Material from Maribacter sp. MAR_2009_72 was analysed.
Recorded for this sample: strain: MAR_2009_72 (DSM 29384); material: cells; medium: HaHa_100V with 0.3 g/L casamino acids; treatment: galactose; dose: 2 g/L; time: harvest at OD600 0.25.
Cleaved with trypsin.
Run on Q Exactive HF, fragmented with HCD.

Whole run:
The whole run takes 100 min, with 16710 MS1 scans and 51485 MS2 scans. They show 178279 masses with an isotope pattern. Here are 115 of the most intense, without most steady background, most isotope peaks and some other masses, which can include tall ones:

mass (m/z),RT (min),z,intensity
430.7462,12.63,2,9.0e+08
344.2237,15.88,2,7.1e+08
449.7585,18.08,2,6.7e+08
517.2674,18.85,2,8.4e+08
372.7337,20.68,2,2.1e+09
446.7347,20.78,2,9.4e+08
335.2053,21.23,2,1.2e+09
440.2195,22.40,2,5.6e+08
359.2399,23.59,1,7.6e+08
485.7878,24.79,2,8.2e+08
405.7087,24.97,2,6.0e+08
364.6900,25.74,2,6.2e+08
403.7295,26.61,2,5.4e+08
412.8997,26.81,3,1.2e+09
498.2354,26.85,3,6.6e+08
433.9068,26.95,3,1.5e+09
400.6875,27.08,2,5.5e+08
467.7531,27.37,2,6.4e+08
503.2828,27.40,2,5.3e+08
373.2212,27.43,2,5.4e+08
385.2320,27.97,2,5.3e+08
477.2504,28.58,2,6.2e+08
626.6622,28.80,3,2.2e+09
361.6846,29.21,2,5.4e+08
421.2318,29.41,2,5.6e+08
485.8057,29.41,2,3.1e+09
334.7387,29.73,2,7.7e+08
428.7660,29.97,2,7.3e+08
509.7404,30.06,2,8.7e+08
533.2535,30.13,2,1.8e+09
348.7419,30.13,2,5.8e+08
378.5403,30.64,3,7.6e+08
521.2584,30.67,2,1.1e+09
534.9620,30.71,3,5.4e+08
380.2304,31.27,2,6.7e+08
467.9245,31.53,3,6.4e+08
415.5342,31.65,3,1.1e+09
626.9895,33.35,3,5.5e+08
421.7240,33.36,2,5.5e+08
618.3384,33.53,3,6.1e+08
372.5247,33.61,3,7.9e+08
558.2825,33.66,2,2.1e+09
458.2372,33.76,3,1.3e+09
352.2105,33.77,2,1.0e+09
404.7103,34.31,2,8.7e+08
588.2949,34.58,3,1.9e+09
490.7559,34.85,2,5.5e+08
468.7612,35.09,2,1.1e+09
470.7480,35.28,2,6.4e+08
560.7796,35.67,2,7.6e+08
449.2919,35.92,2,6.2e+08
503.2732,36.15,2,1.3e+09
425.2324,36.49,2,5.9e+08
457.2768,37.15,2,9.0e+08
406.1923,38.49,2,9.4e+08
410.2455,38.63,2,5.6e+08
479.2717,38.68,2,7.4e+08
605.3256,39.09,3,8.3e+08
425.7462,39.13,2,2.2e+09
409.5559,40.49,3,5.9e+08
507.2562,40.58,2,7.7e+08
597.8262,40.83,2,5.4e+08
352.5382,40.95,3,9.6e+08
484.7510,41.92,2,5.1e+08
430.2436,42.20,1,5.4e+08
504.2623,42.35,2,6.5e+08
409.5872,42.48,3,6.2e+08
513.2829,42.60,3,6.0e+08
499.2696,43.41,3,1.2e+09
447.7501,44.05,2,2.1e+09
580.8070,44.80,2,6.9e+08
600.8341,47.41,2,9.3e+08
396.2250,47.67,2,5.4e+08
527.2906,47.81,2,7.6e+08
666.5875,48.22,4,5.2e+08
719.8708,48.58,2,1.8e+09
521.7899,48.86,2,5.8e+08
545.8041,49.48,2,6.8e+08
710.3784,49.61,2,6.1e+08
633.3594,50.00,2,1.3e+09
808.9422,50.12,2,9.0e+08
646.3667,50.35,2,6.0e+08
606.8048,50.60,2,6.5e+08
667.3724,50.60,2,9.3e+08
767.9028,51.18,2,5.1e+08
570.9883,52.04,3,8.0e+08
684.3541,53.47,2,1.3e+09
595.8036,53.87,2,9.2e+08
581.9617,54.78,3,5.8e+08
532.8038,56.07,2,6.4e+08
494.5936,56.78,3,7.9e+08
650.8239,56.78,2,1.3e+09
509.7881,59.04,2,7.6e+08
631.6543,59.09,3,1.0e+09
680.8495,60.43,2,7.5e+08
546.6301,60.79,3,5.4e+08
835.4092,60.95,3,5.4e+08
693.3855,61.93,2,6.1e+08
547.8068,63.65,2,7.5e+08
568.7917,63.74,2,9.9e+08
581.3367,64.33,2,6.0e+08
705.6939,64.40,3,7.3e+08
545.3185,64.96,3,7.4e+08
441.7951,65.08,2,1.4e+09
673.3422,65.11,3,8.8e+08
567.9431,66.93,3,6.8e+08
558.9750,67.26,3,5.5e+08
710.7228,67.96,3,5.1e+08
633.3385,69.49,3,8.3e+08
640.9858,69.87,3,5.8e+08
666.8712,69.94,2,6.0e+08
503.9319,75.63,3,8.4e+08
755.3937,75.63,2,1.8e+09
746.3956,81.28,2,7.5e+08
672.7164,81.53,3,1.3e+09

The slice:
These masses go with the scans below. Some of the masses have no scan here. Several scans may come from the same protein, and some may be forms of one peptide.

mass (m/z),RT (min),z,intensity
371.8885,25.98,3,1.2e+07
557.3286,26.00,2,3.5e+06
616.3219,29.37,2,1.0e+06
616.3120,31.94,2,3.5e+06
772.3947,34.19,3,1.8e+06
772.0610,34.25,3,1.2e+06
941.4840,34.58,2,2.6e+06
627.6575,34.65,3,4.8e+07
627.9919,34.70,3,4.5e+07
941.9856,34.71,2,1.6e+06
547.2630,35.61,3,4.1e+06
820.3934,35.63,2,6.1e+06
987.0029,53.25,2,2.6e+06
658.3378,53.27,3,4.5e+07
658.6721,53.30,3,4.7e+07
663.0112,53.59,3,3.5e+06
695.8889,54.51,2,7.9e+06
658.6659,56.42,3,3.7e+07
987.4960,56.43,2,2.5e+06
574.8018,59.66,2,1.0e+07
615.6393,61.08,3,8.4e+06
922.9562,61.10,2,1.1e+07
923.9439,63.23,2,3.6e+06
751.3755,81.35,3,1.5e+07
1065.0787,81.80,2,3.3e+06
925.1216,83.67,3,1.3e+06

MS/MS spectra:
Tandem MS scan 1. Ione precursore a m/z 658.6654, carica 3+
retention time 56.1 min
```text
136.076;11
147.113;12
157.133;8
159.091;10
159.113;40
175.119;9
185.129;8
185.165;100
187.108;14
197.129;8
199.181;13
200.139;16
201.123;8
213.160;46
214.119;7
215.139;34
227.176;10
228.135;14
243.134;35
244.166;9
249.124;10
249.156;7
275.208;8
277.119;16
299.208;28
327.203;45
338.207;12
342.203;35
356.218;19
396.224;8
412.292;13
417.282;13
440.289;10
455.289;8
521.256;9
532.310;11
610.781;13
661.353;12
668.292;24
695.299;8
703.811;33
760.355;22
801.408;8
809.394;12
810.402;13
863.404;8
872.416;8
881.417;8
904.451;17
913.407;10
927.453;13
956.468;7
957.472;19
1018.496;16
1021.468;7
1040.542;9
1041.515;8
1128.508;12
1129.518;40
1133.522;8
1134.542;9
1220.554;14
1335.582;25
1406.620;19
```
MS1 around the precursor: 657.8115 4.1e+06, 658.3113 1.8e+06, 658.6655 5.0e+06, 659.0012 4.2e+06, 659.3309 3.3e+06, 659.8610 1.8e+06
Match: VIEILAN[+0.9840]SDNGWEDAAKK [secure]
Source protein: Dodecin domain-containing protein (SAMN05192540_1786, A0A1H4N053, Maribacter dokdonensis)
Fragment matches:
m/z 185.165: a2+
m/z 213.160: b2+
m/z 243.134: int(IE)
m/z 342.203: b3+
m/z 215.139: int(IE-CO)
m/z 703.811: y13++
m/z 1335.582: y12+
m/z 668.292: y12++
m/z 760.355: y14++
m/z 356.218: int(IEI)
m/z 1406.620: y13+
m/z 904.451: y8+
m/z 1018.496: y9+
m/z 200.139: int(AK)
m/z 1220.554: y11+
m/z 199.181: int(IL-CO)
m/z 610.781: y11++
m/z 417.282: y4+
m/z 661.353: y6+
m/z 147.113: y1+
m/z 338.207: int(IEI-H2O)
m/z 532.310: y5+
m/z 227.176: int(IL)
m/z 159.091: imm. W
m/z 455.289: b4+
m/z 157.133: int(LA-CO)
m/z 1133.522: y10+
m/z 275.208: y2+
m/z 881.417: y16++
m/z 695.299: y13-NH3++
m/z 185.129: int(LA)
m/z 872.416: y16-H2O++

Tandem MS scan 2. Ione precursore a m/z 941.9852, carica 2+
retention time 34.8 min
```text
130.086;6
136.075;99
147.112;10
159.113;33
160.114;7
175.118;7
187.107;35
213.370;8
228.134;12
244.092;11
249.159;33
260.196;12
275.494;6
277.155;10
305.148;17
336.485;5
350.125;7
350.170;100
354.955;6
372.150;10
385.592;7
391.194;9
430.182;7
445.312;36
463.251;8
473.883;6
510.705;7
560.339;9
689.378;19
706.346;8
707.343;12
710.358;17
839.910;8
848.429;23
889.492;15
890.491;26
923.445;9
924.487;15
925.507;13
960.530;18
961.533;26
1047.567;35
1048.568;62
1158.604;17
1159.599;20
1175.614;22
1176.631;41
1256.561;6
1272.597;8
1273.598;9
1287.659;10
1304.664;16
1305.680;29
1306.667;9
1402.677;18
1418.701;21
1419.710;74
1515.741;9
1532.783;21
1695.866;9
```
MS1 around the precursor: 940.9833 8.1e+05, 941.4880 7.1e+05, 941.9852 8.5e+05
Match: SVYINEQSATVEDGKIK selected as M+2 [uncertain]; or SVYIN[+0.9840]EQSATVEDGKIK selected as M+1 [uncertain]
Source protein: Dodecin domain-containing protein (SAMN05192540_1786, A0A1H4N053, Maribacter dokdonensis)
Fragment matches (first sequence):
m/z 350.170: b3+
m/z 136.075: imm. Y
m/z 1419.710: y13+ isotope
m/z 1048.568: y10+ isotope
m/z 445.312: y4+
m/z 1047.567: y10+
m/z 187.107: b2+
m/z 159.113: a2+
m/z 249.159: int(YI-CO)
m/z 890.491: y8+ isotope
m/z 961.533: y9+ isotope
m/z 1175.614: y11+
m/z 1418.701: y13+
m/z 1159.599: y11-NH3+ isotope
m/z 689.378: y6+
m/z 960.530: y9+
m/z 1158.604: y11-NH3+
m/z 1304.664: y12+
m/z 889.492: y8+
m/z 260.196: y2+
m/z 707.343: b6+ isotope
m/z 228.134: int(IN)
m/z 244.092: int(NE)
m/z 372.150: int(NEQ)
m/z 1287.659: y12-NH3+
m/z 277.155: int(YI)
m/z 147.112: y1+
m/z 560.339: y5+
m/z 391.194: int(YIN)
m/z 463.251: b4+
m/z 706.346: b6+
m/z 160.114: a2+ isotope
m/z 130.086: y1-NH3+

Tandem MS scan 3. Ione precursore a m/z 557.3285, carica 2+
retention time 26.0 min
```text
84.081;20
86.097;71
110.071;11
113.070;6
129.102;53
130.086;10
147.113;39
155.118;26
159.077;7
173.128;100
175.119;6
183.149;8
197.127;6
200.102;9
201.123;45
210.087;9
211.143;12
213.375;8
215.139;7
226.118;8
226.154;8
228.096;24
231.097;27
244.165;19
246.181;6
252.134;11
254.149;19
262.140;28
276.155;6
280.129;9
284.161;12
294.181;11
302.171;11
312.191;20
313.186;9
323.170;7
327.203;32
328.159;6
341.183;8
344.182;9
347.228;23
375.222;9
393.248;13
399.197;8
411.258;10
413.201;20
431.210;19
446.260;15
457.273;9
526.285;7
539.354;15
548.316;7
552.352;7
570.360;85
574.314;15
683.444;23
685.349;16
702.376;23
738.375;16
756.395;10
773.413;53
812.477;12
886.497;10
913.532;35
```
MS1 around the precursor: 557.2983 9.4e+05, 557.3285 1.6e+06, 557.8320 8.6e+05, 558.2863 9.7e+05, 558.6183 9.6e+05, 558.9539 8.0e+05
Match: SLTEIPTKPK [secure]
Fragment matches:
m/z 173.128: a2+
m/z 570.360: y5+
m/z 86.097: imm. L/I
m/z 129.102: y1-H2O+
m/z 201.123: b2+
m/z 147.113: y1+
m/z 913.532: y8+
m/z 327.203: int(PTK)
m/z 231.097: int(TE)
m/z 683.444: y6+
m/z 84.081: imm. K-NH3
m/z 413.201: b4-H2O+
m/z 312.191: int(IPT)
m/z 431.210: b4+
m/z 244.165: y2+
m/z 284.161: b3-H2O+
m/z 211.143: int(IP)
m/z 302.171: b3+
m/z 294.181: int(IPT-H2O)
m/z 130.086: y1-NH3+
m/z 457.273: y8++
m/z 344.182: int(LTE)
m/z 183.149: int(IP-CO)
m/z 226.154: y2-H2O+
m/z 526.285: b5-H2O+
m/z 552.352: y5-H2O+
m/z 215.139: int(LT)
m/z 197.127: int(LT-H2O)

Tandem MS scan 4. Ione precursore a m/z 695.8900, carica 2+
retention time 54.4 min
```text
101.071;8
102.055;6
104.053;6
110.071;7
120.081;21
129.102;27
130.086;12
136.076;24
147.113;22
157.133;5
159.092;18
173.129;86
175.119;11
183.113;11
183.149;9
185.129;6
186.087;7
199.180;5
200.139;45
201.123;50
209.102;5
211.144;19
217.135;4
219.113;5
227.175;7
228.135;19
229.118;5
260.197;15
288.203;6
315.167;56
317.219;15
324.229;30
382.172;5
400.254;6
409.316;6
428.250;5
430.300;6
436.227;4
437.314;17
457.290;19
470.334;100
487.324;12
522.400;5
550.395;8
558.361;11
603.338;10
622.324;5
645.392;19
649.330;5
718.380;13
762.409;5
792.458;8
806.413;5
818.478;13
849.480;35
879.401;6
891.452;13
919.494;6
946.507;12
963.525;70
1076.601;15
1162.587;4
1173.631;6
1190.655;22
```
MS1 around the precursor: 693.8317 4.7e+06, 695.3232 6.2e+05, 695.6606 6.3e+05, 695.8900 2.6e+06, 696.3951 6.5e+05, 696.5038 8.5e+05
Match: TVNINGFSAGIGIK [secure]
Fragment matches:
m/z 173.129: a2+
m/z 963.525: y10+
m/z 315.167: b3+
m/z 201.123: b2+
m/z 200.139: int(NI-CO)
m/z 849.480: y9+
m/z 129.102: y1-H2O+
m/z 147.113: y1+
m/z 1190.655: y12+
m/z 120.081: imm. F
m/z 228.135: int(NI)
m/z 645.392: y7+
m/z 317.219: y3+
m/z 1076.601: y11+
m/z 260.197: y2+
m/z 487.324: y5+
m/z 130.086: y1-NH3+
m/z 946.507: y10-NH3+
m/z 183.113: b2-H2O+
m/z 558.361: y6+
m/z 792.458: y8+
m/z 400.254: a4+
m/z 1173.631: y12-NH3+
m/z 430.300: y4+
m/z 428.250: b4+

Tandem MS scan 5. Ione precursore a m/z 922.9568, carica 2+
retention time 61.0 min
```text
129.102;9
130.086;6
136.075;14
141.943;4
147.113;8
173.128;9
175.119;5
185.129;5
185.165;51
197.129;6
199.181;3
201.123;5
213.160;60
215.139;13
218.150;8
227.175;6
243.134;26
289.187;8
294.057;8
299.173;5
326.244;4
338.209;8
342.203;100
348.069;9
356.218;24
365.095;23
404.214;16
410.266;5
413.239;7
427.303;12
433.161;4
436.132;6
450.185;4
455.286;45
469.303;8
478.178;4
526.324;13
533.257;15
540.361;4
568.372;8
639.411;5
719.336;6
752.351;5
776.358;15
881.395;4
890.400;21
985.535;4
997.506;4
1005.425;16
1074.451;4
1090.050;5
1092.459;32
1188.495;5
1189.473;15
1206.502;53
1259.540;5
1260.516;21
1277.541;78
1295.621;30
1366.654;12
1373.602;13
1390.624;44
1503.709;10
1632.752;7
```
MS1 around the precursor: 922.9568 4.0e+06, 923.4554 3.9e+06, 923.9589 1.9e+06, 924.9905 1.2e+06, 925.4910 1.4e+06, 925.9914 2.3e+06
Compared with scan 1, this peptide measures about 129.08 Da lighter. Shared peaks include that scan's b2+, b3+, b4+ and y1+. Shifted by that mass: that scan's y12+ to 1206.502 (y11+ here), y13+ to 1277.541 (y12+ here).
Match: VIEILANSDNGWEDAAK [secure]
Source protein: Dodecin domain-containing protein (SAMN05192540_1786, A0A1H4N053, Maribacter dokdonensis)
Fragment matches:
m/z 342.203: b3+
m/z 1277.541: y12+
m/z 213.160: b2+
m/z 1206.502: y11+
m/z 185.165: a2+
m/z 455.286: b4+
m/z 1390.624: y13+
m/z 1092.459: y10+
m/z 1295.621: b12-NH3+
m/z 243.134: int(IE)
m/z 356.218: int(IEI)
m/z 890.400: y8+
m/z 1260.516: y12-NH3+
m/z 1005.425: y9+
m/z 404.214: y4+
m/z 776.358: y7+
m/z 533.257: y5+
m/z 1189.473: y11-NH3+
m/z 215.139: int(IE-CO)
m/z 1373.602: y13-NH3+
m/z 1503.709: y14+
m/z 129.102: y1-H2O+
m/z 338.209: int(IEI-H2O)
m/z 289.187: y3+
m/z 568.372: b5+
m/z 147.113: y1+
m/z 469.303: int(IEIL)
m/z 218.150: y2+
m/z 1632.752: y15+
m/z 719.336: y6+
m/z 227.175: int(IL)
m/z 130.086: y1-NH3+
m/z 752.351: y14++
m/z 201.123: y2-NH3+
m/z 185.129: int(LA)
m/z 1259.540: y12-H2O+
m/z 639.411: b6+
m/z 299.173: int(LAN)
m/z 1188.495: y11-H2O+
m/z 1074.451: y10-H2O+
m/z 199.181: int(IL-CO)

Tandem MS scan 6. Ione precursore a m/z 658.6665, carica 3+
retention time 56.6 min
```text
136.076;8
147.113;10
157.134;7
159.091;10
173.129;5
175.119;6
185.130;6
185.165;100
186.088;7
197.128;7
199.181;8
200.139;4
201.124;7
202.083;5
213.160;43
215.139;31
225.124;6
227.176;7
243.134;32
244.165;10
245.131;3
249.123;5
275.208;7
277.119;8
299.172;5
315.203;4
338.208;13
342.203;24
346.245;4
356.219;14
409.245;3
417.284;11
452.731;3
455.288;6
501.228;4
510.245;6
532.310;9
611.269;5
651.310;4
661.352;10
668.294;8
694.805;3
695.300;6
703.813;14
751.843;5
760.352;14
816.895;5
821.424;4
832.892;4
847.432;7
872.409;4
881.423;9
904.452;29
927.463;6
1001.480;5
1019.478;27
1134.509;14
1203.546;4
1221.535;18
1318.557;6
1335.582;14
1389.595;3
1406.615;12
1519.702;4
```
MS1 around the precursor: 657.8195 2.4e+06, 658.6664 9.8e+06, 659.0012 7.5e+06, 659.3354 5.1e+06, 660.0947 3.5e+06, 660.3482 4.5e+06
The same precursor as scan 1. A modification may sit on another residue here, which would move the fragments between the two sites. Recurring here: scan 1's y6+, y8+, y12+, y12++, y13+, y13++, y14++ and y16++.
Match: VIEILANSDN[+0.9840]GWEDAAKK [secure]
Source protein: Dodecin domain-containing protein (SAMN05192540_1786, A0A1H4N053, Maribacter dokdonensis)
Fragment matches:
m/z 185.165: a2+
m/z 213.160: b2+
m/z 243.134: int(IE)
m/z 215.139: int(IE-CO)
m/z 904.452: y8+
m/z 1019.478: y9+
m/z 342.203: b3+
m/z 1221.535: y11+
m/z 1134.509: y10+
m/z 356.219: int(IEI)
m/z 703.813: y13++
m/z 760.352: y14++
m/z 1335.582: y12+
m/z 338.208: int(IEI-H2O)
m/z 1406.615: y13+
m/z 417.284: y4+
m/z 159.091: imm. W
m/z 661.352: y6+
m/z 147.113: y1+
m/z 881.423: y16++
m/z 532.310: y5+
m/z 668.294: y12++
m/z 199.181: int(IL-CO)
m/z 157.134: int(LA-CO)
m/z 275.208: y2+
m/z 186.088: int(AN)
m/z 227.176: int(IL)
m/z 847.432: y7+
m/z 225.124: int(IE-H2O)
m/z 455.288: b4+
m/z 695.300: y13-NH3++
m/z 510.245: y9++
m/z 185.130: int(LA)
m/z 1318.557: y12-NH3+
m/z 816.895: y15++
m/z 611.269: y11++
m/z 202.083: int(NS)
m/z 299.172: int(LAN)
m/z 751.843: y14-NH3++
m/z 200.139: int(AK)
m/z 872.409: y16-H2O++
m/z 346.245: y3+
m/z 1519.702: y14+
m/z 694.805: y13-H2O++
m/z 1389.595: y13-NH3+
m/z 452.731: y8++

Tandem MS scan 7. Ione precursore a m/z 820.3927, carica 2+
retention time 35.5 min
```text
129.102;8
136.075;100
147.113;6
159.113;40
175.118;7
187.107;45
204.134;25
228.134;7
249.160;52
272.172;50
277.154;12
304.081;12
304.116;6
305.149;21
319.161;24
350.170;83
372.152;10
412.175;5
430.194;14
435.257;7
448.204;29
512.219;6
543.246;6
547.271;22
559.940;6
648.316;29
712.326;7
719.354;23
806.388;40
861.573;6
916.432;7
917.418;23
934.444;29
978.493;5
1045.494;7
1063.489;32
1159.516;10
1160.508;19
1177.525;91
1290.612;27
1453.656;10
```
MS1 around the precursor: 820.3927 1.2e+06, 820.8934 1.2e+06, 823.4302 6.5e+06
Match: SVYINEQSATVEDGK [secure]
Source protein: Dodecin domain-containing protein (SAMN05192540_1786, A0A1H4N053, Maribacter dokdonensis)
Fragment matches:
m/z 136.075: imm. Y
m/z 1177.525: y11+
m/z 350.170: b3+
m/z 249.160: int(YI-CO)
m/z 187.107: b2+
m/z 806.388: y8+
m/z 159.113: a2+
m/z 1063.489: y10+
m/z 934.444: y9+
m/z 648.316: y6+
m/z 448.204: y4+
m/z 1290.612: y12+
m/z 204.134: y2+
m/z 319.161: y3+
m/z 719.354: y7+
m/z 917.418: y9-NH3+
m/z 547.271: y5+
m/z 1160.508: y11-NH3+
m/z 430.194: y4-H2O+
m/z 277.154: int(YI)
m/z 1159.516: y11-H2O+
m/z 372.152: int(NEQ)
m/z 129.102: y1-H2O+
m/z 916.432: y9-H2O+
m/z 228.134: int(IN)
m/z 147.113: y1+

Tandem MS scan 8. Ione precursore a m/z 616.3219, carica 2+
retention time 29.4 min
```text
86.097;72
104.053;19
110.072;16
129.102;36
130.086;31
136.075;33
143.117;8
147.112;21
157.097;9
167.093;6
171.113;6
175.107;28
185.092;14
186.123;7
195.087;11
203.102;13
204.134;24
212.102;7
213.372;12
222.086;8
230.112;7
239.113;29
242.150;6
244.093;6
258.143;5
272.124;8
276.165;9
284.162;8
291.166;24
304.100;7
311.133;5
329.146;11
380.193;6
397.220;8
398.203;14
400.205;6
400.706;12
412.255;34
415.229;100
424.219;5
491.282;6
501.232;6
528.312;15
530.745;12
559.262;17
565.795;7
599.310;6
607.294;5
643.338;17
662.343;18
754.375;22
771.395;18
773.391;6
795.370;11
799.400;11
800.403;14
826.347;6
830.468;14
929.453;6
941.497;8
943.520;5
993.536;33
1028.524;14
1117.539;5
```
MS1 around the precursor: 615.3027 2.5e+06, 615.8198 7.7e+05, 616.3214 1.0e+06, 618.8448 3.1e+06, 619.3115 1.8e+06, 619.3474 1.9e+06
Match: TTSGIQDIPNGK selected as M+1 [secure]
Fragment matches:
m/z 415.229: y4+
m/z 86.097: imm. L/I
m/z 129.102: y1-H2O+
m/z 130.086: y1-NH3+
m/z 175.107: a2+
m/z 204.134: y2+
m/z 754.375: y7-NH3+
m/z 147.112: y1+
m/z 771.395: y7+
m/z 643.338: y6+
m/z 528.312: y5+
m/z 398.203: y4-NH3+
m/z 1028.524: y10+
m/z 185.092: b2-H2O+
m/z 203.102: b2+
m/z 329.146: b4-H2O+
m/z 397.220: y4-H2O+
m/z 272.124: b3-H2O+
m/z 143.117: int(GI-CO)
m/z 941.497: y9+
m/z 212.102: int(PN)
m/z 186.123: y2-H2O+
m/z 244.093: int(QD)
m/z 171.113: int(GI)
m/z 242.150: int(IQ)
m/z 258.143: int(SGI)

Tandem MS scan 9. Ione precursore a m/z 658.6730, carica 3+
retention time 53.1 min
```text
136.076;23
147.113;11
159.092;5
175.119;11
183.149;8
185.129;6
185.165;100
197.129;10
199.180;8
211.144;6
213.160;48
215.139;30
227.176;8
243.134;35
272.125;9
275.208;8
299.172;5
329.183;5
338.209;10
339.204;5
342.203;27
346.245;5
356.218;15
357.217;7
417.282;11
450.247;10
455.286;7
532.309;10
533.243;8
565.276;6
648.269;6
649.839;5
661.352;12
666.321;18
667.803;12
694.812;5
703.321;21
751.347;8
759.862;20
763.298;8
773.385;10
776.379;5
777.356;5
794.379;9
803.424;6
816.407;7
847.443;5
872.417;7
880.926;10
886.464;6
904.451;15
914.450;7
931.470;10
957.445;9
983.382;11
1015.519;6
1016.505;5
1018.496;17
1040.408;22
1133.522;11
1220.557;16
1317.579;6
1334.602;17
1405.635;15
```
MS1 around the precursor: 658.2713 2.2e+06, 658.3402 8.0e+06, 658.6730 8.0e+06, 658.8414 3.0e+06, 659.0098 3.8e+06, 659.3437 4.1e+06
Match: VIEILANSDNGWEDAAKK selected as M+1 [secure]
Source protein: Dodecin domain-containing protein (SAMN05192540_1786, A0A1H4N053, Maribacter dokdonensis)
Fragment matches:
m/z 185.165: a2+
m/z 213.160: b2+
m/z 243.134: int(IE)
m/z 215.139: int(IE-CO)
m/z 342.203: b3+
m/z 703.321: y13++
m/z 759.862: y14++
m/z 1018.496: y9+
m/z 1334.602: y12+
m/z 1220.557: y11+
m/z 1405.635: y13+
m/z 356.218: int(IEI)
m/z 904.451: y8+
m/z 667.803: y12++
m/z 661.352: y6+
m/z 1133.522: y10+
m/z 417.282: y4+
m/z 147.113: y1+
m/z 880.926: y16++
m/z 338.209: int(IEI-H2O)
m/z 532.309: y5+
m/z 275.208: y2+
m/z 199.180: int(IL-CO)
m/z 751.347: y14-NH3++
m/z 227.176: int(IL)
m/z 455.286: b4+
m/z 816.407: y15++
m/z 872.417: y16-NH3++
m/z 1317.579: y12-NH3+
m/z 185.129: int(LA)
m/z 159.092: imm. W
m/z 346.245: y3+
m/z 694.812: y13-NH3++
m/z 299.172: int(LAN)

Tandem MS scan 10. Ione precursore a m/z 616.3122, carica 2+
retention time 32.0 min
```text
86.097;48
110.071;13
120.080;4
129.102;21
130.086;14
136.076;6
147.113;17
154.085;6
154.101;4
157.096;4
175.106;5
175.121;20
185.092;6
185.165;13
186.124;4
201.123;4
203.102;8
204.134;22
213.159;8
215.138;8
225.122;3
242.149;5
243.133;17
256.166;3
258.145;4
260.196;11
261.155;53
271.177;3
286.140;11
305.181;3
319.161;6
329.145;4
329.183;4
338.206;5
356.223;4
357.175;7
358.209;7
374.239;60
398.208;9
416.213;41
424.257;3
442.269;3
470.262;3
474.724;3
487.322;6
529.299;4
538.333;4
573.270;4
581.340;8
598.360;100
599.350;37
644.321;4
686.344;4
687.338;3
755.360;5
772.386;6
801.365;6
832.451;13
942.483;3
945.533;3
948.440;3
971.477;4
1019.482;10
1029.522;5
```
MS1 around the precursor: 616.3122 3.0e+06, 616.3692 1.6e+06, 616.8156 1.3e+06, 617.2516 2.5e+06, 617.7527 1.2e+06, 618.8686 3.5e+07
Match: TTSGIQDIPN[+0.9840]GK [secure]
Fragment matches:
m/z 86.097: imm. L/I
m/z 416.213: y4+
m/z 204.134: y2+
m/z 129.102: y1-H2O+
m/z 147.113: y1+
m/z 130.086: y1-NH3+
m/z 203.102: b2+
m/z 357.175: int(IQD)
m/z 185.092: b2-H2O+
m/z 772.386: y7+
m/z 319.161: y3+
m/z 1029.522: y10+
m/z 175.106: a2+
m/z 755.360: y7-NH3+
m/z 644.321: y6+
m/z 186.124: y2-H2O+
m/z 329.145: b4-H2O+
m/z 258.145: int(SGI)
m/z 529.299: y5+
m/z 470.262: int(IQDI)
m/z 942.483: y9+

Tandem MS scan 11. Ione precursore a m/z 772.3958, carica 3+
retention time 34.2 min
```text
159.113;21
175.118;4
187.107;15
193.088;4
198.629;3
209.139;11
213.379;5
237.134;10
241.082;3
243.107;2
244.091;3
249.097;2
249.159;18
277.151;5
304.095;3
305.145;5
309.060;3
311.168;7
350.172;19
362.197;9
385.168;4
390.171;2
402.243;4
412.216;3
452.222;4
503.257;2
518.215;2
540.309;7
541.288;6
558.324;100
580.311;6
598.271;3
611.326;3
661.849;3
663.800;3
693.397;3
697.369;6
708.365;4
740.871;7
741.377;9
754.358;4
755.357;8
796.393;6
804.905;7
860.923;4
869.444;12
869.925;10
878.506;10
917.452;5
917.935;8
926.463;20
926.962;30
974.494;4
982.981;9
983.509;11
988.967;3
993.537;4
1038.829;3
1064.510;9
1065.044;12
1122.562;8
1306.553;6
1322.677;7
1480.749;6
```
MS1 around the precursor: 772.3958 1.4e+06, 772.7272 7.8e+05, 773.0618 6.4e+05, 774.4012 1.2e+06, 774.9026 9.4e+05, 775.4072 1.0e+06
Match: SVYINEQSATVEDGKIKNYR selected as M+1 [secure]
Source protein: Dodecin domain-containing protein (SAMN05192540_1786, A0A1H4N053, Maribacter dokdonensis)
Fragment matches:
m/z 926.962: y16++ isotope
m/z 159.113: a2+
m/z 926.463: y16++
m/z 350.172: b3+
m/z 187.107: b2+
m/z 869.444: y15++
m/z 878.506: y7+
m/z 1064.510: y18++
m/z 741.377: y13++ isotope
m/z 982.981: y17++
m/z 917.935: y16-NH3++
m/z 1122.562: y9+
m/z 1322.677: y11+
m/z 740.871: y13++
m/z 804.905: y14++
m/z 580.311: y4+
m/z 796.393: y14-NH3++
m/z 697.369: y12++
m/z 1480.749: y13+
m/z 917.452: y16-H2O++
m/z 860.923: y15-NH3++
m/z 993.537: y8+
m/z 175.118: y1+
m/z 974.494: y17-NH3++
m/z 452.222: y3+
m/z 693.397: y5+
m/z 661.849: y11++
m/z 611.326: y10++

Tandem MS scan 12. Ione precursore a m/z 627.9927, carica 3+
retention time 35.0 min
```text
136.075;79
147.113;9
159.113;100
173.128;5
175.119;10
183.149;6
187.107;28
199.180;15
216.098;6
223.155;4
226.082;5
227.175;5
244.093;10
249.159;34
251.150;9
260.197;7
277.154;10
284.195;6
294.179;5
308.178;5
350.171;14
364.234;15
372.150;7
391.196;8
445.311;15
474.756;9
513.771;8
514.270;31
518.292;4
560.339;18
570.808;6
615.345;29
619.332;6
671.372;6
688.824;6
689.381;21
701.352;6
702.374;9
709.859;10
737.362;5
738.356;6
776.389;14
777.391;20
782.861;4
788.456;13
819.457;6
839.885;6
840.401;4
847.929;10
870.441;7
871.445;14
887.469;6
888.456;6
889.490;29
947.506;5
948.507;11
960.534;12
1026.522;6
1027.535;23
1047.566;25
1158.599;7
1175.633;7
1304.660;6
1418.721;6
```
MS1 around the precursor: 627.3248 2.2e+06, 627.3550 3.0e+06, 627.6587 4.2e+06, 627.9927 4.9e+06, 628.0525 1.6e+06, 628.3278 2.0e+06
Match: SVYINEQSATVEDGKIK selected as M+1 [secure]
Source protein: Dodecin domain-containing protein (SAMN05192540_1786, A0A1H4N053, Maribacter dokdonensis)
Fragment matches:
m/z 159.113: a2+
m/z 136.075: imm. Y
m/z 249.159: int(YI-CO)
m/z 889.490: y8+
m/z 187.107: b2+
m/z 1047.566: y10+
m/z 689.381: y6+
m/z 560.339: y5+
m/z 445.311: y4+
m/z 350.171: b3+
m/z 788.456: y7+
m/z 960.534: y9+
m/z 709.859: y13++
m/z 244.093: int(NE)
m/z 277.154: int(YI)
m/z 847.929: y15++
m/z 147.113: y1+
m/z 391.196: int(YIN)
m/z 1175.633: y11+
m/z 1158.599: y11-NH3+
m/z 372.150: int(NEQ)
m/z 260.197: y2+
m/z 216.098: int(QS)
m/z 1418.721: y13+
m/z 888.456: y16-H2O++
m/z 701.352: y13-NH3++
m/z 1304.660: y12+
m/z 671.372: y6-H2O+
m/z 226.082: int(NE-H2O)

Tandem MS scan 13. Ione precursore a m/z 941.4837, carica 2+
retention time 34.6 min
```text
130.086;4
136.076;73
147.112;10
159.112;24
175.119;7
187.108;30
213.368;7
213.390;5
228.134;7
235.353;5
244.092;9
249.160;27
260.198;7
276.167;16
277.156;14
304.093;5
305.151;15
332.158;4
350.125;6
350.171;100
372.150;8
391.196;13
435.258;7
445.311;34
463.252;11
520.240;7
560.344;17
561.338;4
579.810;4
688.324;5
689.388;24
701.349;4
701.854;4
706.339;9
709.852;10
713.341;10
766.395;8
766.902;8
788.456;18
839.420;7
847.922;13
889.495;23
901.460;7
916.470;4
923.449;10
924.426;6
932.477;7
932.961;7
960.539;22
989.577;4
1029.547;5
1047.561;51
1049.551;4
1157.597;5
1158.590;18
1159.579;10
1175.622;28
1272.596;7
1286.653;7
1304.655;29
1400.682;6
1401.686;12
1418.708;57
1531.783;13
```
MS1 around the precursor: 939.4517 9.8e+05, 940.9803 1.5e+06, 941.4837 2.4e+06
Match: SVYINEQSATVEDGKIK selected as M+1 [secure]
Source protein: Dodecin domain-containing protein (SAMN05192540_1786, A0A1H4N053, Maribacter dokdonensis)
Fragment matches:
m/z 350.171: b3+
m/z 136.076: imm. Y
m/z 1418.708: y13+
m/z 1047.561: y10+
m/z 445.311: y4+
m/z 187.108: b2+
m/z 1304.655: y12+
m/z 1175.622: y11+
m/z 249.160: int(YI-CO)
m/z 689.388: y6+
m/z 159.112: a2+
m/z 889.495: y8+
m/z 960.539: y9+
m/z 1158.590: y11-NH3+
m/z 788.456: y7+
m/z 560.344: y5+
m/z 277.156: int(YI)
m/z 1531.783: y14+
m/z 391.196: int(YIN)
m/z 847.922: y15++
m/z 1401.686: y13-NH3+
m/z 463.252: b4+
m/z 147.112: y1+
m/z 709.852: y13++
m/z 244.092: int(NE)
m/z 706.339: b6+
m/z 372.150: int(NEQ)
m/z 766.902: y14++ isotope
m/z 766.395: y14++
m/z 435.258: a4+
m/z 839.420: y15-NH3++
m/z 932.477: precursor-NH3++
m/z 260.198: y2+
m/z 1286.653: y12-H2O+
m/z 520.240: int(YINE)
m/z 228.134: int(IN)
m/z 1400.682: y13-H2O+
m/z 1157.597: y11-H2O+
m/z 688.324: b6-H2O+
m/z 1029.547: y10-H2O+
m/z 332.158: b3-H2O+
m/z 701.854: y13-NH3++ isotope
m/z 579.810: y11-NH3++
m/z 701.349: y13-NH3++
m/z 130.086: y1-NH3+

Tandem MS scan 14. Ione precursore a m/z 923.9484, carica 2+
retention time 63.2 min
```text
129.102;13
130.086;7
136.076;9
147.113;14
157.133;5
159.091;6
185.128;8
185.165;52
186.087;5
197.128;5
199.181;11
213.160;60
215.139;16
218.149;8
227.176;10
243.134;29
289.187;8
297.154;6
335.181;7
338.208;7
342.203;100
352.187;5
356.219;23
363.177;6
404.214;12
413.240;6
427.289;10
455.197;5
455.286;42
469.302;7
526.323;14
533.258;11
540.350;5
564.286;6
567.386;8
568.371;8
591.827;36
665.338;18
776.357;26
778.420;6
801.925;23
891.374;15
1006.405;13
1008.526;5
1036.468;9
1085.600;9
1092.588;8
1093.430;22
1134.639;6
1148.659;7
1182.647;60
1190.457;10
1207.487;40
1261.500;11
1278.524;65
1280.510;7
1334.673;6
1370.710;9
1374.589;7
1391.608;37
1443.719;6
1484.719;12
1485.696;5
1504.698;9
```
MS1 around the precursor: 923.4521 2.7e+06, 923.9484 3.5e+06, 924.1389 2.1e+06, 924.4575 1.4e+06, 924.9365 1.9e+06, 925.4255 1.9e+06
Match: VIEILANSDN[+0.9840]GWEDAAK selected as M+1 [probable]
Source protein: Dodecin domain-containing protein (SAMN05192540_1786, A0A1H4N053, Maribacter dokdonensis)
Fragment matches:
m/z 342.203: b3+
m/z 1278.524: y12+
m/z 213.160: b2+
m/z 185.165: a2+
m/z 455.286: b4+
m/z 1207.487: y11+
m/z 1391.608: y13+
m/z 243.134: int(IE)
m/z 776.357: y7+
m/z 356.219: int(IEI)
m/z 215.139: int(IE-CO)
m/z 147.113: y1+
m/z 129.102: y1-H2O+
m/z 1006.405: y9+
m/z 404.214: y4+
m/z 1261.500: y12-NH3+
m/z 199.181: int(IL-CO)
m/z 533.258: y5+
m/z 427.289: a4+
m/z 227.176: int(IL)
m/z 1190.457: y11-NH3+
m/z 1504.698: y14+
m/z 185.128: int(LA)
m/z 568.371: b5+
m/z 289.187: y3+
m/z 218.149: y2+
m/z 338.208: int(IEI-H2O)
m/z 1374.589: y13-NH3+
m/z 130.086: y1-NH3+
m/z 469.302: int(IEIL)
m/z 159.091: imm. W
m/z 157.133: int(LA-CO)
m/z 186.087: int(AN)

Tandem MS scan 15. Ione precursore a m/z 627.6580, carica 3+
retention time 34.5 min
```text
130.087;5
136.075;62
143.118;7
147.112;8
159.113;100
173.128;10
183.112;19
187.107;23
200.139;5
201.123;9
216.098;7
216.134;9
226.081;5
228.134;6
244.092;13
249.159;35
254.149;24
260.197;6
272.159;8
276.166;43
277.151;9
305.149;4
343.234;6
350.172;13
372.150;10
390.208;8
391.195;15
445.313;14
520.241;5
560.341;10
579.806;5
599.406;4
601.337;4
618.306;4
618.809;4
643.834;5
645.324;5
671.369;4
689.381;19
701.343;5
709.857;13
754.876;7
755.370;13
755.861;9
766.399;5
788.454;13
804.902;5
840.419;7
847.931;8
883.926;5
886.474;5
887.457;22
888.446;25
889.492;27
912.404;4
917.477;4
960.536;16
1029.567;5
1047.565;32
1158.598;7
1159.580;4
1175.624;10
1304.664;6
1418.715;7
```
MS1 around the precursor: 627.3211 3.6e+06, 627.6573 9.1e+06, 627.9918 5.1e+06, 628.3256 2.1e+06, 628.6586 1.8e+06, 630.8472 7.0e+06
Compared with scan 7, this peptide measures about 241.18 Da heavier. The peaks in common include that scan's b2+, b3+ and y1+. Shifted by that mass: scan 7's y2+ to 445.313 (y4+ here), y3+ to 560.341 (y5+ here), y4+ to 689.381 (y6+ here), y5+ to 788.454 (y7+ here), y6+ to 889.492 (y8+ here).
Match: SVYINEQSATVEDGKIK [secure]
Source protein: Dodecin domain-containing protein (SAMN05192540_1786, A0A1H4N053, Maribacter dokdonensis)
Fragment matches:
m/z 159.113: a2+
m/z 136.075: imm. Y
m/z 249.159: int(YI-CO)
m/z 1047.565: y10+
m/z 889.492: y8+
m/z 187.107: b2+
m/z 183.112: int(TV-H2O)
m/z 689.381: y6+
m/z 960.536: y9+
m/z 391.195: int(YIN)
m/z 445.313: y4+
m/z 350.172: b3+
m/z 709.857: y13++
m/z 244.092: int(NE)
m/z 788.454: y7+
m/z 560.341: y5+
m/z 1175.624: y11+
m/z 173.128: int(TV-CO)
m/z 372.150: int(NEQ)
m/z 277.151: int(YI)
m/z 201.123: int(TV)
m/z 147.112: y1+
m/z 272.159: y5-NH3++
m/z 847.931: y15++
m/z 216.098: int(QS)
m/z 1158.598: y11-NH3+
m/z 1418.715: y13+
m/z 228.134: int(IN)
m/z 260.197: y2+
m/z 1304.664: y12+
m/z 643.834: y12-H2O++
m/z 766.399: y14++
m/z 226.081: int(NE-H2O)
m/z 579.806: y11-NH3++
m/z 200.139: int(IN-CO)
m/z 520.241: int(YINE)
m/z 1029.567: y10-H2O+
m/z 701.343: y13-NH3++
m/z 130.087: y1-NH3+
m/z 671.369: y6-H2O+

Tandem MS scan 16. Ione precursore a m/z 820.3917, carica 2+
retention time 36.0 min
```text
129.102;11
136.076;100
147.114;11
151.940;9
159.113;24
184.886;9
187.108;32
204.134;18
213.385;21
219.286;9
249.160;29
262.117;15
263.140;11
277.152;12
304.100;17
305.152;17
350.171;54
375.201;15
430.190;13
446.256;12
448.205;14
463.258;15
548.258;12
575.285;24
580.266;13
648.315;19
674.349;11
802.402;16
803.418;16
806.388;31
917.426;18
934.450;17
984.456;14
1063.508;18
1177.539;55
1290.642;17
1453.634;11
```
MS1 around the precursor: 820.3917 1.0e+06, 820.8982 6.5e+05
Same precursor as scan 7. Recurring here: that scan's y1+, y2+, y4+, y6+, y8+, y9+, y10+ and y11+.
Match: SVYINEQSATVEDGK [secure]
Source protein: Dodecin domain-containing protein (SAMN05192540_1786, A0A1H4N053, Maribacter dokdonensis)
Fragment matches:
m/z 136.076: imm. Y
m/z 1177.539: y11+
m/z 350.171: b3+
m/z 187.108: b2+
m/z 806.388: y8+
m/z 159.113: a2+
m/z 648.315: y6+
m/z 1063.508: y10+
m/z 917.426: y9-NH3+
m/z 204.134: y2+
m/z 1290.642: y12+
m/z 934.450: y9+
m/z 463.258: b4+
m/z 448.205: y4+
m/z 580.266: y11-H2O++
m/z 430.190: y4-H2O+
m/z 147.114: y1+
m/z 263.140: int(VY)
m/z 129.102: y1-H2O+

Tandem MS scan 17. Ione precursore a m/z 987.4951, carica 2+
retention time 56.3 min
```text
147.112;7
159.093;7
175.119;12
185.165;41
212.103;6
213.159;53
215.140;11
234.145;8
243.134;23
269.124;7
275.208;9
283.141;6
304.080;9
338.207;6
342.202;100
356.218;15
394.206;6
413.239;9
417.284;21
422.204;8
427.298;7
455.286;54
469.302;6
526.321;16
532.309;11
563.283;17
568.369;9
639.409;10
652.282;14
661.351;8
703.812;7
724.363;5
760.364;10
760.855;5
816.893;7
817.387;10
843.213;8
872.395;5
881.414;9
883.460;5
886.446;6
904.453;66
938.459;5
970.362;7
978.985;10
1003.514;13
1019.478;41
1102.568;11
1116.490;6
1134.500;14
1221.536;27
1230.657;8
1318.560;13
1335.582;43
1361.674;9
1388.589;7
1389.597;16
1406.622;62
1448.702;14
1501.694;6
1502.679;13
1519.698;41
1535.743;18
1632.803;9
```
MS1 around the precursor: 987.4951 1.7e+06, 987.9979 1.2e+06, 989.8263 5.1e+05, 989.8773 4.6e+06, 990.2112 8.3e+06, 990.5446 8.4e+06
The same neutral mass as scan 1, at another charge and at about the same time. A modification may sit on another residue here, which would move the fragments between the two sites. The peaks in common include that scan's y5+, y6+, y8+, y12+, y13+, y13++, y14++ and y16++.
Match: VIEILANSDN[+0.9840]GWEDAAKK [secure]
Source protein: Dodecin domain-containing protein (SAMN05192540_1786, A0A1H4N053, Maribacter dokdonensis)
Fragment matches:
m/z 342.202: b3+
m/z 904.453: y8+
m/z 1406.622: y13+
m/z 455.286: b4+
m/z 213.159: b2+
m/z 1335.582: y12+
m/z 1519.698: y14+
m/z 1019.478: y9+
m/z 185.165: a2+
m/z 1221.536: y11+
m/z 243.134: int(IE)
m/z 417.284: y4+
m/z 1389.597: y13-NH3+
m/z 356.218: int(IEI)
m/z 1134.500: y10+
m/z 1318.560: y12-NH3+
m/z 1502.679: y14-NH3+
m/z 215.140: int(IE-CO)
m/z 532.309: y5+
m/z 760.364: y14++
m/z 978.985: precursor-NH3++
m/z 639.409: b6+
m/z 881.414: y16++
m/z 275.208: y2+
m/z 568.369: b5+
m/z 1632.803: y15+
m/z 661.351: y6+
m/z 816.893: y15++
m/z 703.812: y13++
m/z 147.112: y1+
m/z 159.093: imm. W
m/z 886.446: y8-H2O+
m/z 469.302: int(IEIL)
m/z 338.207: int(IEI-H2O)
m/z 1116.490: y10-H2O+
m/z 1501.694: y14-H2O+

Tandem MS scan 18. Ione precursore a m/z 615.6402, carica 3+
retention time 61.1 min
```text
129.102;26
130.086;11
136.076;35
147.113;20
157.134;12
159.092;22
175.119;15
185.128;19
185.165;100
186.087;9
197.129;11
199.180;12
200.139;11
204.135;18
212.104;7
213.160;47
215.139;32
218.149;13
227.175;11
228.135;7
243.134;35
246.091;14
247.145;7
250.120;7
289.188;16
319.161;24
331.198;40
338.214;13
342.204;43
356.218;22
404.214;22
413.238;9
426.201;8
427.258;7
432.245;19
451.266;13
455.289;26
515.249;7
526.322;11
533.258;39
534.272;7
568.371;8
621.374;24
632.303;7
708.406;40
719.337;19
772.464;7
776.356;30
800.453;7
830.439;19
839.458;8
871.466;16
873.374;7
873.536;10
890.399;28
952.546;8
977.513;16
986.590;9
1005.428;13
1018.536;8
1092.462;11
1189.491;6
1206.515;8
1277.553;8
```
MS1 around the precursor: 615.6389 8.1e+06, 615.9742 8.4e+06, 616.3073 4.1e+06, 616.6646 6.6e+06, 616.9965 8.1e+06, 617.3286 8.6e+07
Same neutral mass as scan 5, in a different charge state and at about the same time. Shared peaks include scan 5's y5+, y6+, y7+, y8+, y9+, y10+, y11+ and y12+.
Match: VIEILANSDNGWEDAAK [secure]
Source protein: Dodecin domain-containing protein (SAMN05192540_1786, A0A1H4N053, Maribacter dokdonensis)
Fragment matches:
m/z 185.165: a2+
m/z 213.160: b2+
m/z 342.204: b3+
m/z 533.258: y5+
m/z 243.134: int(IE)
m/z 215.139: int(IE-CO)
m/z 776.356: y7+
m/z 890.399: y8+
m/z 455.289: b4+
m/z 129.102: y1-H2O+
m/z 159.092: imm. W
m/z 404.214: y4+
m/z 356.218: int(IEI)
m/z 147.113: y1+
m/z 719.337: y6+
m/z 185.128: int(LA)
m/z 289.188: y3+
m/z 1005.428: y9+
m/z 218.149: y2+
m/z 157.134: int(LA-CO)
m/z 199.180: int(IL-CO)
m/z 227.175: int(IL)
m/z 200.139: y2-H2O+
m/z 130.086: y1-NH3+
m/z 1092.462: y10+
m/z 186.087: int(AN)
m/z 568.371: b5+
m/z 1277.553: y12+
m/z 1206.515: y11+
m/z 873.374: y8-NH3+
m/z 515.249: y5-H2O+
m/z 427.258: int(EILA)
m/z 1189.491: y11-NH3+

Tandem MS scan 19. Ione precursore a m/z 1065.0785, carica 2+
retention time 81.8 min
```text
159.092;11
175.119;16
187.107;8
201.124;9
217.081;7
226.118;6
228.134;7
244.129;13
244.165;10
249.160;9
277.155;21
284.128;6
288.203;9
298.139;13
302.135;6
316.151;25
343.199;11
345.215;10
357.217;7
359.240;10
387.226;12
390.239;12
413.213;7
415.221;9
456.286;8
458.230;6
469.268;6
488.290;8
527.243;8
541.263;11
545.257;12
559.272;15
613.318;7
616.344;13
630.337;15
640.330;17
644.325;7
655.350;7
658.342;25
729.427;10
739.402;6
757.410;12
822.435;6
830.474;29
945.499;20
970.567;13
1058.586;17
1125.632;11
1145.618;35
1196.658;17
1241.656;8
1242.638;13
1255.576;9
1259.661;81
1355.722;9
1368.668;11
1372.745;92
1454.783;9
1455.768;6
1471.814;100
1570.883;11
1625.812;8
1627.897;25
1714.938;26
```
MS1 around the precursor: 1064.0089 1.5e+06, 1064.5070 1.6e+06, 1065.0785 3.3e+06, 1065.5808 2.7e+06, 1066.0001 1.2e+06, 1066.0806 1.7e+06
Match: IYLLSAVLEQDLDFYTPK selected as M+1 [favoured]
Fragment matches:
m/z 277.155: b2+
m/z 390.239: b3+
m/z 1368.668: y11+
m/z 244.165: y2+
m/z 345.215: y3+
m/z 249.160: a2+
m/z 1255.576: y10+
m/z 1625.812: y14+
m/z 655.350: y5+
m/z 1455.768: b13-H2O+

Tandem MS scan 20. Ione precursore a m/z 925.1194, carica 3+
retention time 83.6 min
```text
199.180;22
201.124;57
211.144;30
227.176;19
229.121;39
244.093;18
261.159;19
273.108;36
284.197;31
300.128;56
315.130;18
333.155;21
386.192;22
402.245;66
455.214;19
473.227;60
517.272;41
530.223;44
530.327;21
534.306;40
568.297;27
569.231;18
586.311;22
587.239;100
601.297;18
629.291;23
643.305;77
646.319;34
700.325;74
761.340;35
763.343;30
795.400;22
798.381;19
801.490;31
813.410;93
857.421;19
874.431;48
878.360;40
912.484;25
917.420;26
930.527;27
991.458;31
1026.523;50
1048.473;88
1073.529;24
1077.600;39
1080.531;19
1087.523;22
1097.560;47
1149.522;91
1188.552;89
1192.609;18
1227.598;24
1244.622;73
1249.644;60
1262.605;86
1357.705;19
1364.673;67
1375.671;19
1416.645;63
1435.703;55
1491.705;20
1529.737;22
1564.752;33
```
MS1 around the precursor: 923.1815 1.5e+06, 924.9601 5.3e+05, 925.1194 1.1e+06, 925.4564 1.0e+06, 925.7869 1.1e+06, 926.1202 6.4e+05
Match: IGDFNVDIAQDPMIFANVLLGTEHGS [secure]
Fragment matches:
m/z 587.239: y6+
m/z 813.410: y8+
m/z 1188.552: b11+
m/z 700.325: y7+
m/z 1244.622: y12+
m/z 1416.645: b13+
m/z 300.128: y3+
m/z 1026.523: y10+
m/z 874.431: b8+
m/z 1097.560: y11+
m/z 530.223: y5+
m/z 761.340: b7+
m/z 646.319: b6+
m/z 284.197: int(LLG)
m/z 912.484: y9+
m/z 1227.598: y12-NH3+
m/z 1073.529: b10+
m/z 629.291: b6-NH3+
m/z 1529.737: b14+
m/z 795.400: y8-H2O+
m/z 333.155: int(FAN)
m/z 1080.531: y11-NH3+
m/z 1357.705: y13+
m/z 569.231: y6-H2O+
m/z 315.130: int(AQD)

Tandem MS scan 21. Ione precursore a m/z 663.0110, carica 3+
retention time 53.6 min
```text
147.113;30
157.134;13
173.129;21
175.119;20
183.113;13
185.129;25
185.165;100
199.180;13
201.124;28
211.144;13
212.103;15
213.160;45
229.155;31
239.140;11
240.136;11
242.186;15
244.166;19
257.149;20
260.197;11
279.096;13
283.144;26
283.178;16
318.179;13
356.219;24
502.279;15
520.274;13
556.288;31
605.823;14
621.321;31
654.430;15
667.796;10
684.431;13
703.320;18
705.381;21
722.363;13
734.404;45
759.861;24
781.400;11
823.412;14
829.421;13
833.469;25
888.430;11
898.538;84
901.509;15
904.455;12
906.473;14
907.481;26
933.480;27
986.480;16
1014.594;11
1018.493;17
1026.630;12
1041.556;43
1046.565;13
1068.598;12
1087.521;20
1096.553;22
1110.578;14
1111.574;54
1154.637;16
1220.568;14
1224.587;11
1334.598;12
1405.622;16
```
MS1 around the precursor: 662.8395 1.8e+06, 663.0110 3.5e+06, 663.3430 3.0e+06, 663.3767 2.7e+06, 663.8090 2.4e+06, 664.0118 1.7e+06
Relative to scan 6, the neutral mass is about 13.03 Da heavier. The peaks in common include scan 6's b2+, y1+ and y8+.
Match: VIE[+14.0157]ILANSDNGWEDAAKK [probable]
Source protein: Dodecin domain-containing protein (SAMN05192540_1786, A0A1H4N053, Maribacter dokdonensis)
Fragment matches:
m/z 185.165: a2+
m/z 213.160: b2+
m/z 147.113: y1+
m/z 759.861: y14++
m/z 356.219: b3+
m/z 703.320: y13++
m/z 1018.493: y9+
m/z 1405.622: y13+
m/z 1220.568: y11+
m/z 829.421: y7-H2O+
m/z 904.455: y8+
m/z 1334.598: y12+
m/z 667.796: y12++

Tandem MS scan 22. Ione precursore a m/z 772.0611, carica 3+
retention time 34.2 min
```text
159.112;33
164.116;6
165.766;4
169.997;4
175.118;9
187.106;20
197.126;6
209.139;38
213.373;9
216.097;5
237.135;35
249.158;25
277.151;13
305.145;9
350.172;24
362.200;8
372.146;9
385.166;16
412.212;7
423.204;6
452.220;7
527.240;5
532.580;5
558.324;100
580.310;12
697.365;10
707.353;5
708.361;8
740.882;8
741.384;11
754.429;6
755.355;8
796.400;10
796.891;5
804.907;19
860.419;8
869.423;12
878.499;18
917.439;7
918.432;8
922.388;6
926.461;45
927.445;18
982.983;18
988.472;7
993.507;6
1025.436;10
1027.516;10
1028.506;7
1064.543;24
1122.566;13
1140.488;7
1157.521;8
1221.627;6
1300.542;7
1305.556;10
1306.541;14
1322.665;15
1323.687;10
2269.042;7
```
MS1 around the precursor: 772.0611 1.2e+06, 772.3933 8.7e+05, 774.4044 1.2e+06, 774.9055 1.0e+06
Against scan 15, this peptide measures about 433.21 Da heavier. The peaks in common include that scan's b2+ and b3+. Moved by the same mass, divided by the ion's charge: scan 15's y1+ to 580.310 (y4+ here), y6+ to 1122.566 (y9+ here), y13++ to 926.461 (y16++ here), y14++ to 982.983 (y17++ here), y15++ to 1064.543 (y18++ here).
Match: SVYINEQSATVEDGKIKNYR [probable]
Source protein: Dodecin domain-containing protein (SAMN05192540_1786, A0A1H4N053, Maribacter dokdonensis)
Fragment matches:
m/z 926.461: y16++
m/z 159.112: a2+
m/z 350.172: b3+
m/z 1064.543: y18++
m/z 187.106: b2+
m/z 804.907: y14++
m/z 878.499: y7+
m/z 982.983: y17++
m/z 1322.665: y11+
m/z 1122.566: y9+
m/z 580.310: y4+
m/z 869.423: y15++
m/z 741.384: y13++ isotope
m/z 796.400: y14-NH3++
m/z 697.365: y12++
m/z 372.146: int(NEQ)
m/z 175.118: y1+
m/z 860.419: y15-H2O++
m/z 740.882: y13++
m/z 917.439: y16-H2O++
m/z 452.220: y3+
m/z 1221.627: y10+

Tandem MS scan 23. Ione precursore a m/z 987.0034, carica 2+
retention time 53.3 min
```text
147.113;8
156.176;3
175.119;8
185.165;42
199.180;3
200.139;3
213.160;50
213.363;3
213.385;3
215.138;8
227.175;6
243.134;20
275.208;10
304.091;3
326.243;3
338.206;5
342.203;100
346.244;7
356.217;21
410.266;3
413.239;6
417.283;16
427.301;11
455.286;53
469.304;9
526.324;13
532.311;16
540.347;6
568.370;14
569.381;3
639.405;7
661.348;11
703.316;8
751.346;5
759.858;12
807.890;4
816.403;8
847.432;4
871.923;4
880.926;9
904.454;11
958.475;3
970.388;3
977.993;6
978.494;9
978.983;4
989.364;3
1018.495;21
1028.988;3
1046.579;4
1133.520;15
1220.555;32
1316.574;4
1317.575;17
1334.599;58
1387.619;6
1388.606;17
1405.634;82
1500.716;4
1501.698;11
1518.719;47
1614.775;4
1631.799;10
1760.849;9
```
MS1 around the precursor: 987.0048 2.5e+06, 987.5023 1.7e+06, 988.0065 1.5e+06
Relative to scan 1, the neutral mass is about 0.98 Da lighter. The peaks in common include scan 1's y2+, y4+, y5+, y6+, y8+, y9+, y10+ and y11+. Shifted by that mass, divided by the ion's charge: that scan's y12+ to 1334.599, y13+ to 1405.634, y13++ to 703.316, y14++ to 759.858, y16++ to 880.926.
Match: VIEILANSDNGWEDAAKK [secure]
Source protein: Dodecin domain-containing protein (SAMN05192540_1786, A0A1H4N053, Maribacter dokdonensis)
Fragment matches:
m/z 342.203: b3+
m/z 1405.634: y13+
m/z 1334.599: y12+
m/z 455.286: b4+
m/z 213.160: b2+
m/z 1518.719: y14+
m/z 185.165: a2+
m/z 1220.555: y11+
m/z 1018.495: y9+
m/z 356.217: int(IEI)
m/z 243.134: int(IE)
m/z 1317.575: y12-NH3+
m/z 1388.606: y13-NH3+
m/z 417.283: y4+
m/z 532.311: y5+
m/z 1133.520: y10+
m/z 568.370: b5+
m/z 759.858: y14++
m/z 904.454: y8+
m/z 661.348: y6+
m/z 1501.698: y14-NH3+
m/z 275.208: y2+
m/z 1631.799: y15+
m/z 469.304: int(IEIL)
m/z 1760.849: y16+
m/z 880.926: y16++
m/z 978.494: precursor-NH3++
m/z 816.403: y15++
m/z 147.113: y1+
m/z 703.316: y13++
m/z 215.138: int(IE-CO)
m/z 346.244: y3+
m/z 639.405: b6+
m/z 1387.619: y13-H2O+
m/z 977.993: precursor-H2O++
m/z 227.175: int(IL)
m/z 751.346: y14-NH3++
m/z 338.206: int(IEI-H2O)
m/z 1500.716: y14-H2O+
m/z 871.923: y16-H2O++
m/z 1316.574: y12-H2O+
m/z 807.890: y15-NH3++
m/z 847.432: y7+
m/z 1614.775: y15-NH3+
m/z 200.139: int(AK)
m/z 199.180: int(IL-CO)

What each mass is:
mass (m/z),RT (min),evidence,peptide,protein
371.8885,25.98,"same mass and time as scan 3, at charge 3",SLTEIPTKPK,-
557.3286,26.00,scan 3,SLTEIPTKPK,-
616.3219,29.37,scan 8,TTSGIQDIPNGK selected as M+1,-
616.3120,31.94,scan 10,TTSGIQDIPN[+0.9840]GK,-
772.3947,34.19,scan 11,SVYINEQSATVEDGKIKNYR selected as M+1,Dodecin domain-containing protein (A0A1H4N053)
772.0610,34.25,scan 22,SVYINEQSATVEDGKIKNYR,Dodecin domain-containing protein (A0A1H4N053)
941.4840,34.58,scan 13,SVYINEQSATVEDGKIK selected as M+1,Dodecin domain-containing protein (A0A1H4N053)
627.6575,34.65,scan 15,SVYINEQSATVEDGKIK,Dodecin domain-containing protein (A0A1H4N053)
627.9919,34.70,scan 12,SVYINEQSATVEDGKIK selected as M+1,Dodecin domain-containing protein (A0A1H4N053)
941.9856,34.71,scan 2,SVYINEQSATVEDGKIK selected as M+2 (uncertain),Dodecin domain-containing protein (A0A1H4N053)
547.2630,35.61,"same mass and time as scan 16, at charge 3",SVYINEQSATVEDGK,Dodecin domain-containing protein (A0A1H4N053)
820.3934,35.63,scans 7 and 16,SVYINEQSATVEDGK,Dodecin domain-containing protein (A0A1H4N053)
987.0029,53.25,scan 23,VIEILANSDNGWEDAAKK,Dodecin domain-containing protein (A0A1H4N053)
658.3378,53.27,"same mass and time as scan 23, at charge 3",VIEILANSDNGWEDAAKK,Dodecin domain-containing protein (A0A1H4N053)
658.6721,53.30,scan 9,VIEILANSDNGWEDAAKK selected as M+1,Dodecin domain-containing protein (A0A1H4N053)
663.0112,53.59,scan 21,VIE[+14.0157]ILANSDNGWEDAAKK,Dodecin domain-containing protein (A0A1H4N053)
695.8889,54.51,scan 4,TVNINGFSAGIGIK,-
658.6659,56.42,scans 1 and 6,VIEILANSDN[+0.9840]GWEDAAKK,Dodecin domain-containing protein (A0A1H4N053)
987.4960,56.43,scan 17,VIEILANSDN[+0.9840]GWEDAAKK,Dodecin domain-containing protein (A0A1H4N053)
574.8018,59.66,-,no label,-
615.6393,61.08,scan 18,VIEILANSDNGWEDAAK,Dodecin domain-containing protein (A0A1H4N053)
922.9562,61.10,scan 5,VIEILANSDNGWEDAAK,Dodecin domain-containing protein (A0A1H4N053)
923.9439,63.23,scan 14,VIEILANSDN[+0.9840]GWEDAAK selected as M+1,Dodecin domain-containing protein (A0A1H4N053)
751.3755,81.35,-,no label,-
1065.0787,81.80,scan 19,IYLLSAVLEQDLDFYTPK selected as M+1 (uncertain),-
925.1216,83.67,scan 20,IGDFNVDIAQDPMIFANVLLGTEHGS,-

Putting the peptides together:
- Scans 1, 2, 5, 6, 7, 9, 11, 12, 13, 14, 15, 16, 17, 18, 21, 22 and 23: 5 peptides of Dodecin domain-containing protein (SAMN05192540_1786, A0A1H4N053, Maribacter dokdonensis). These scans cover residues 6-23 and 37-56 of its 66 residues.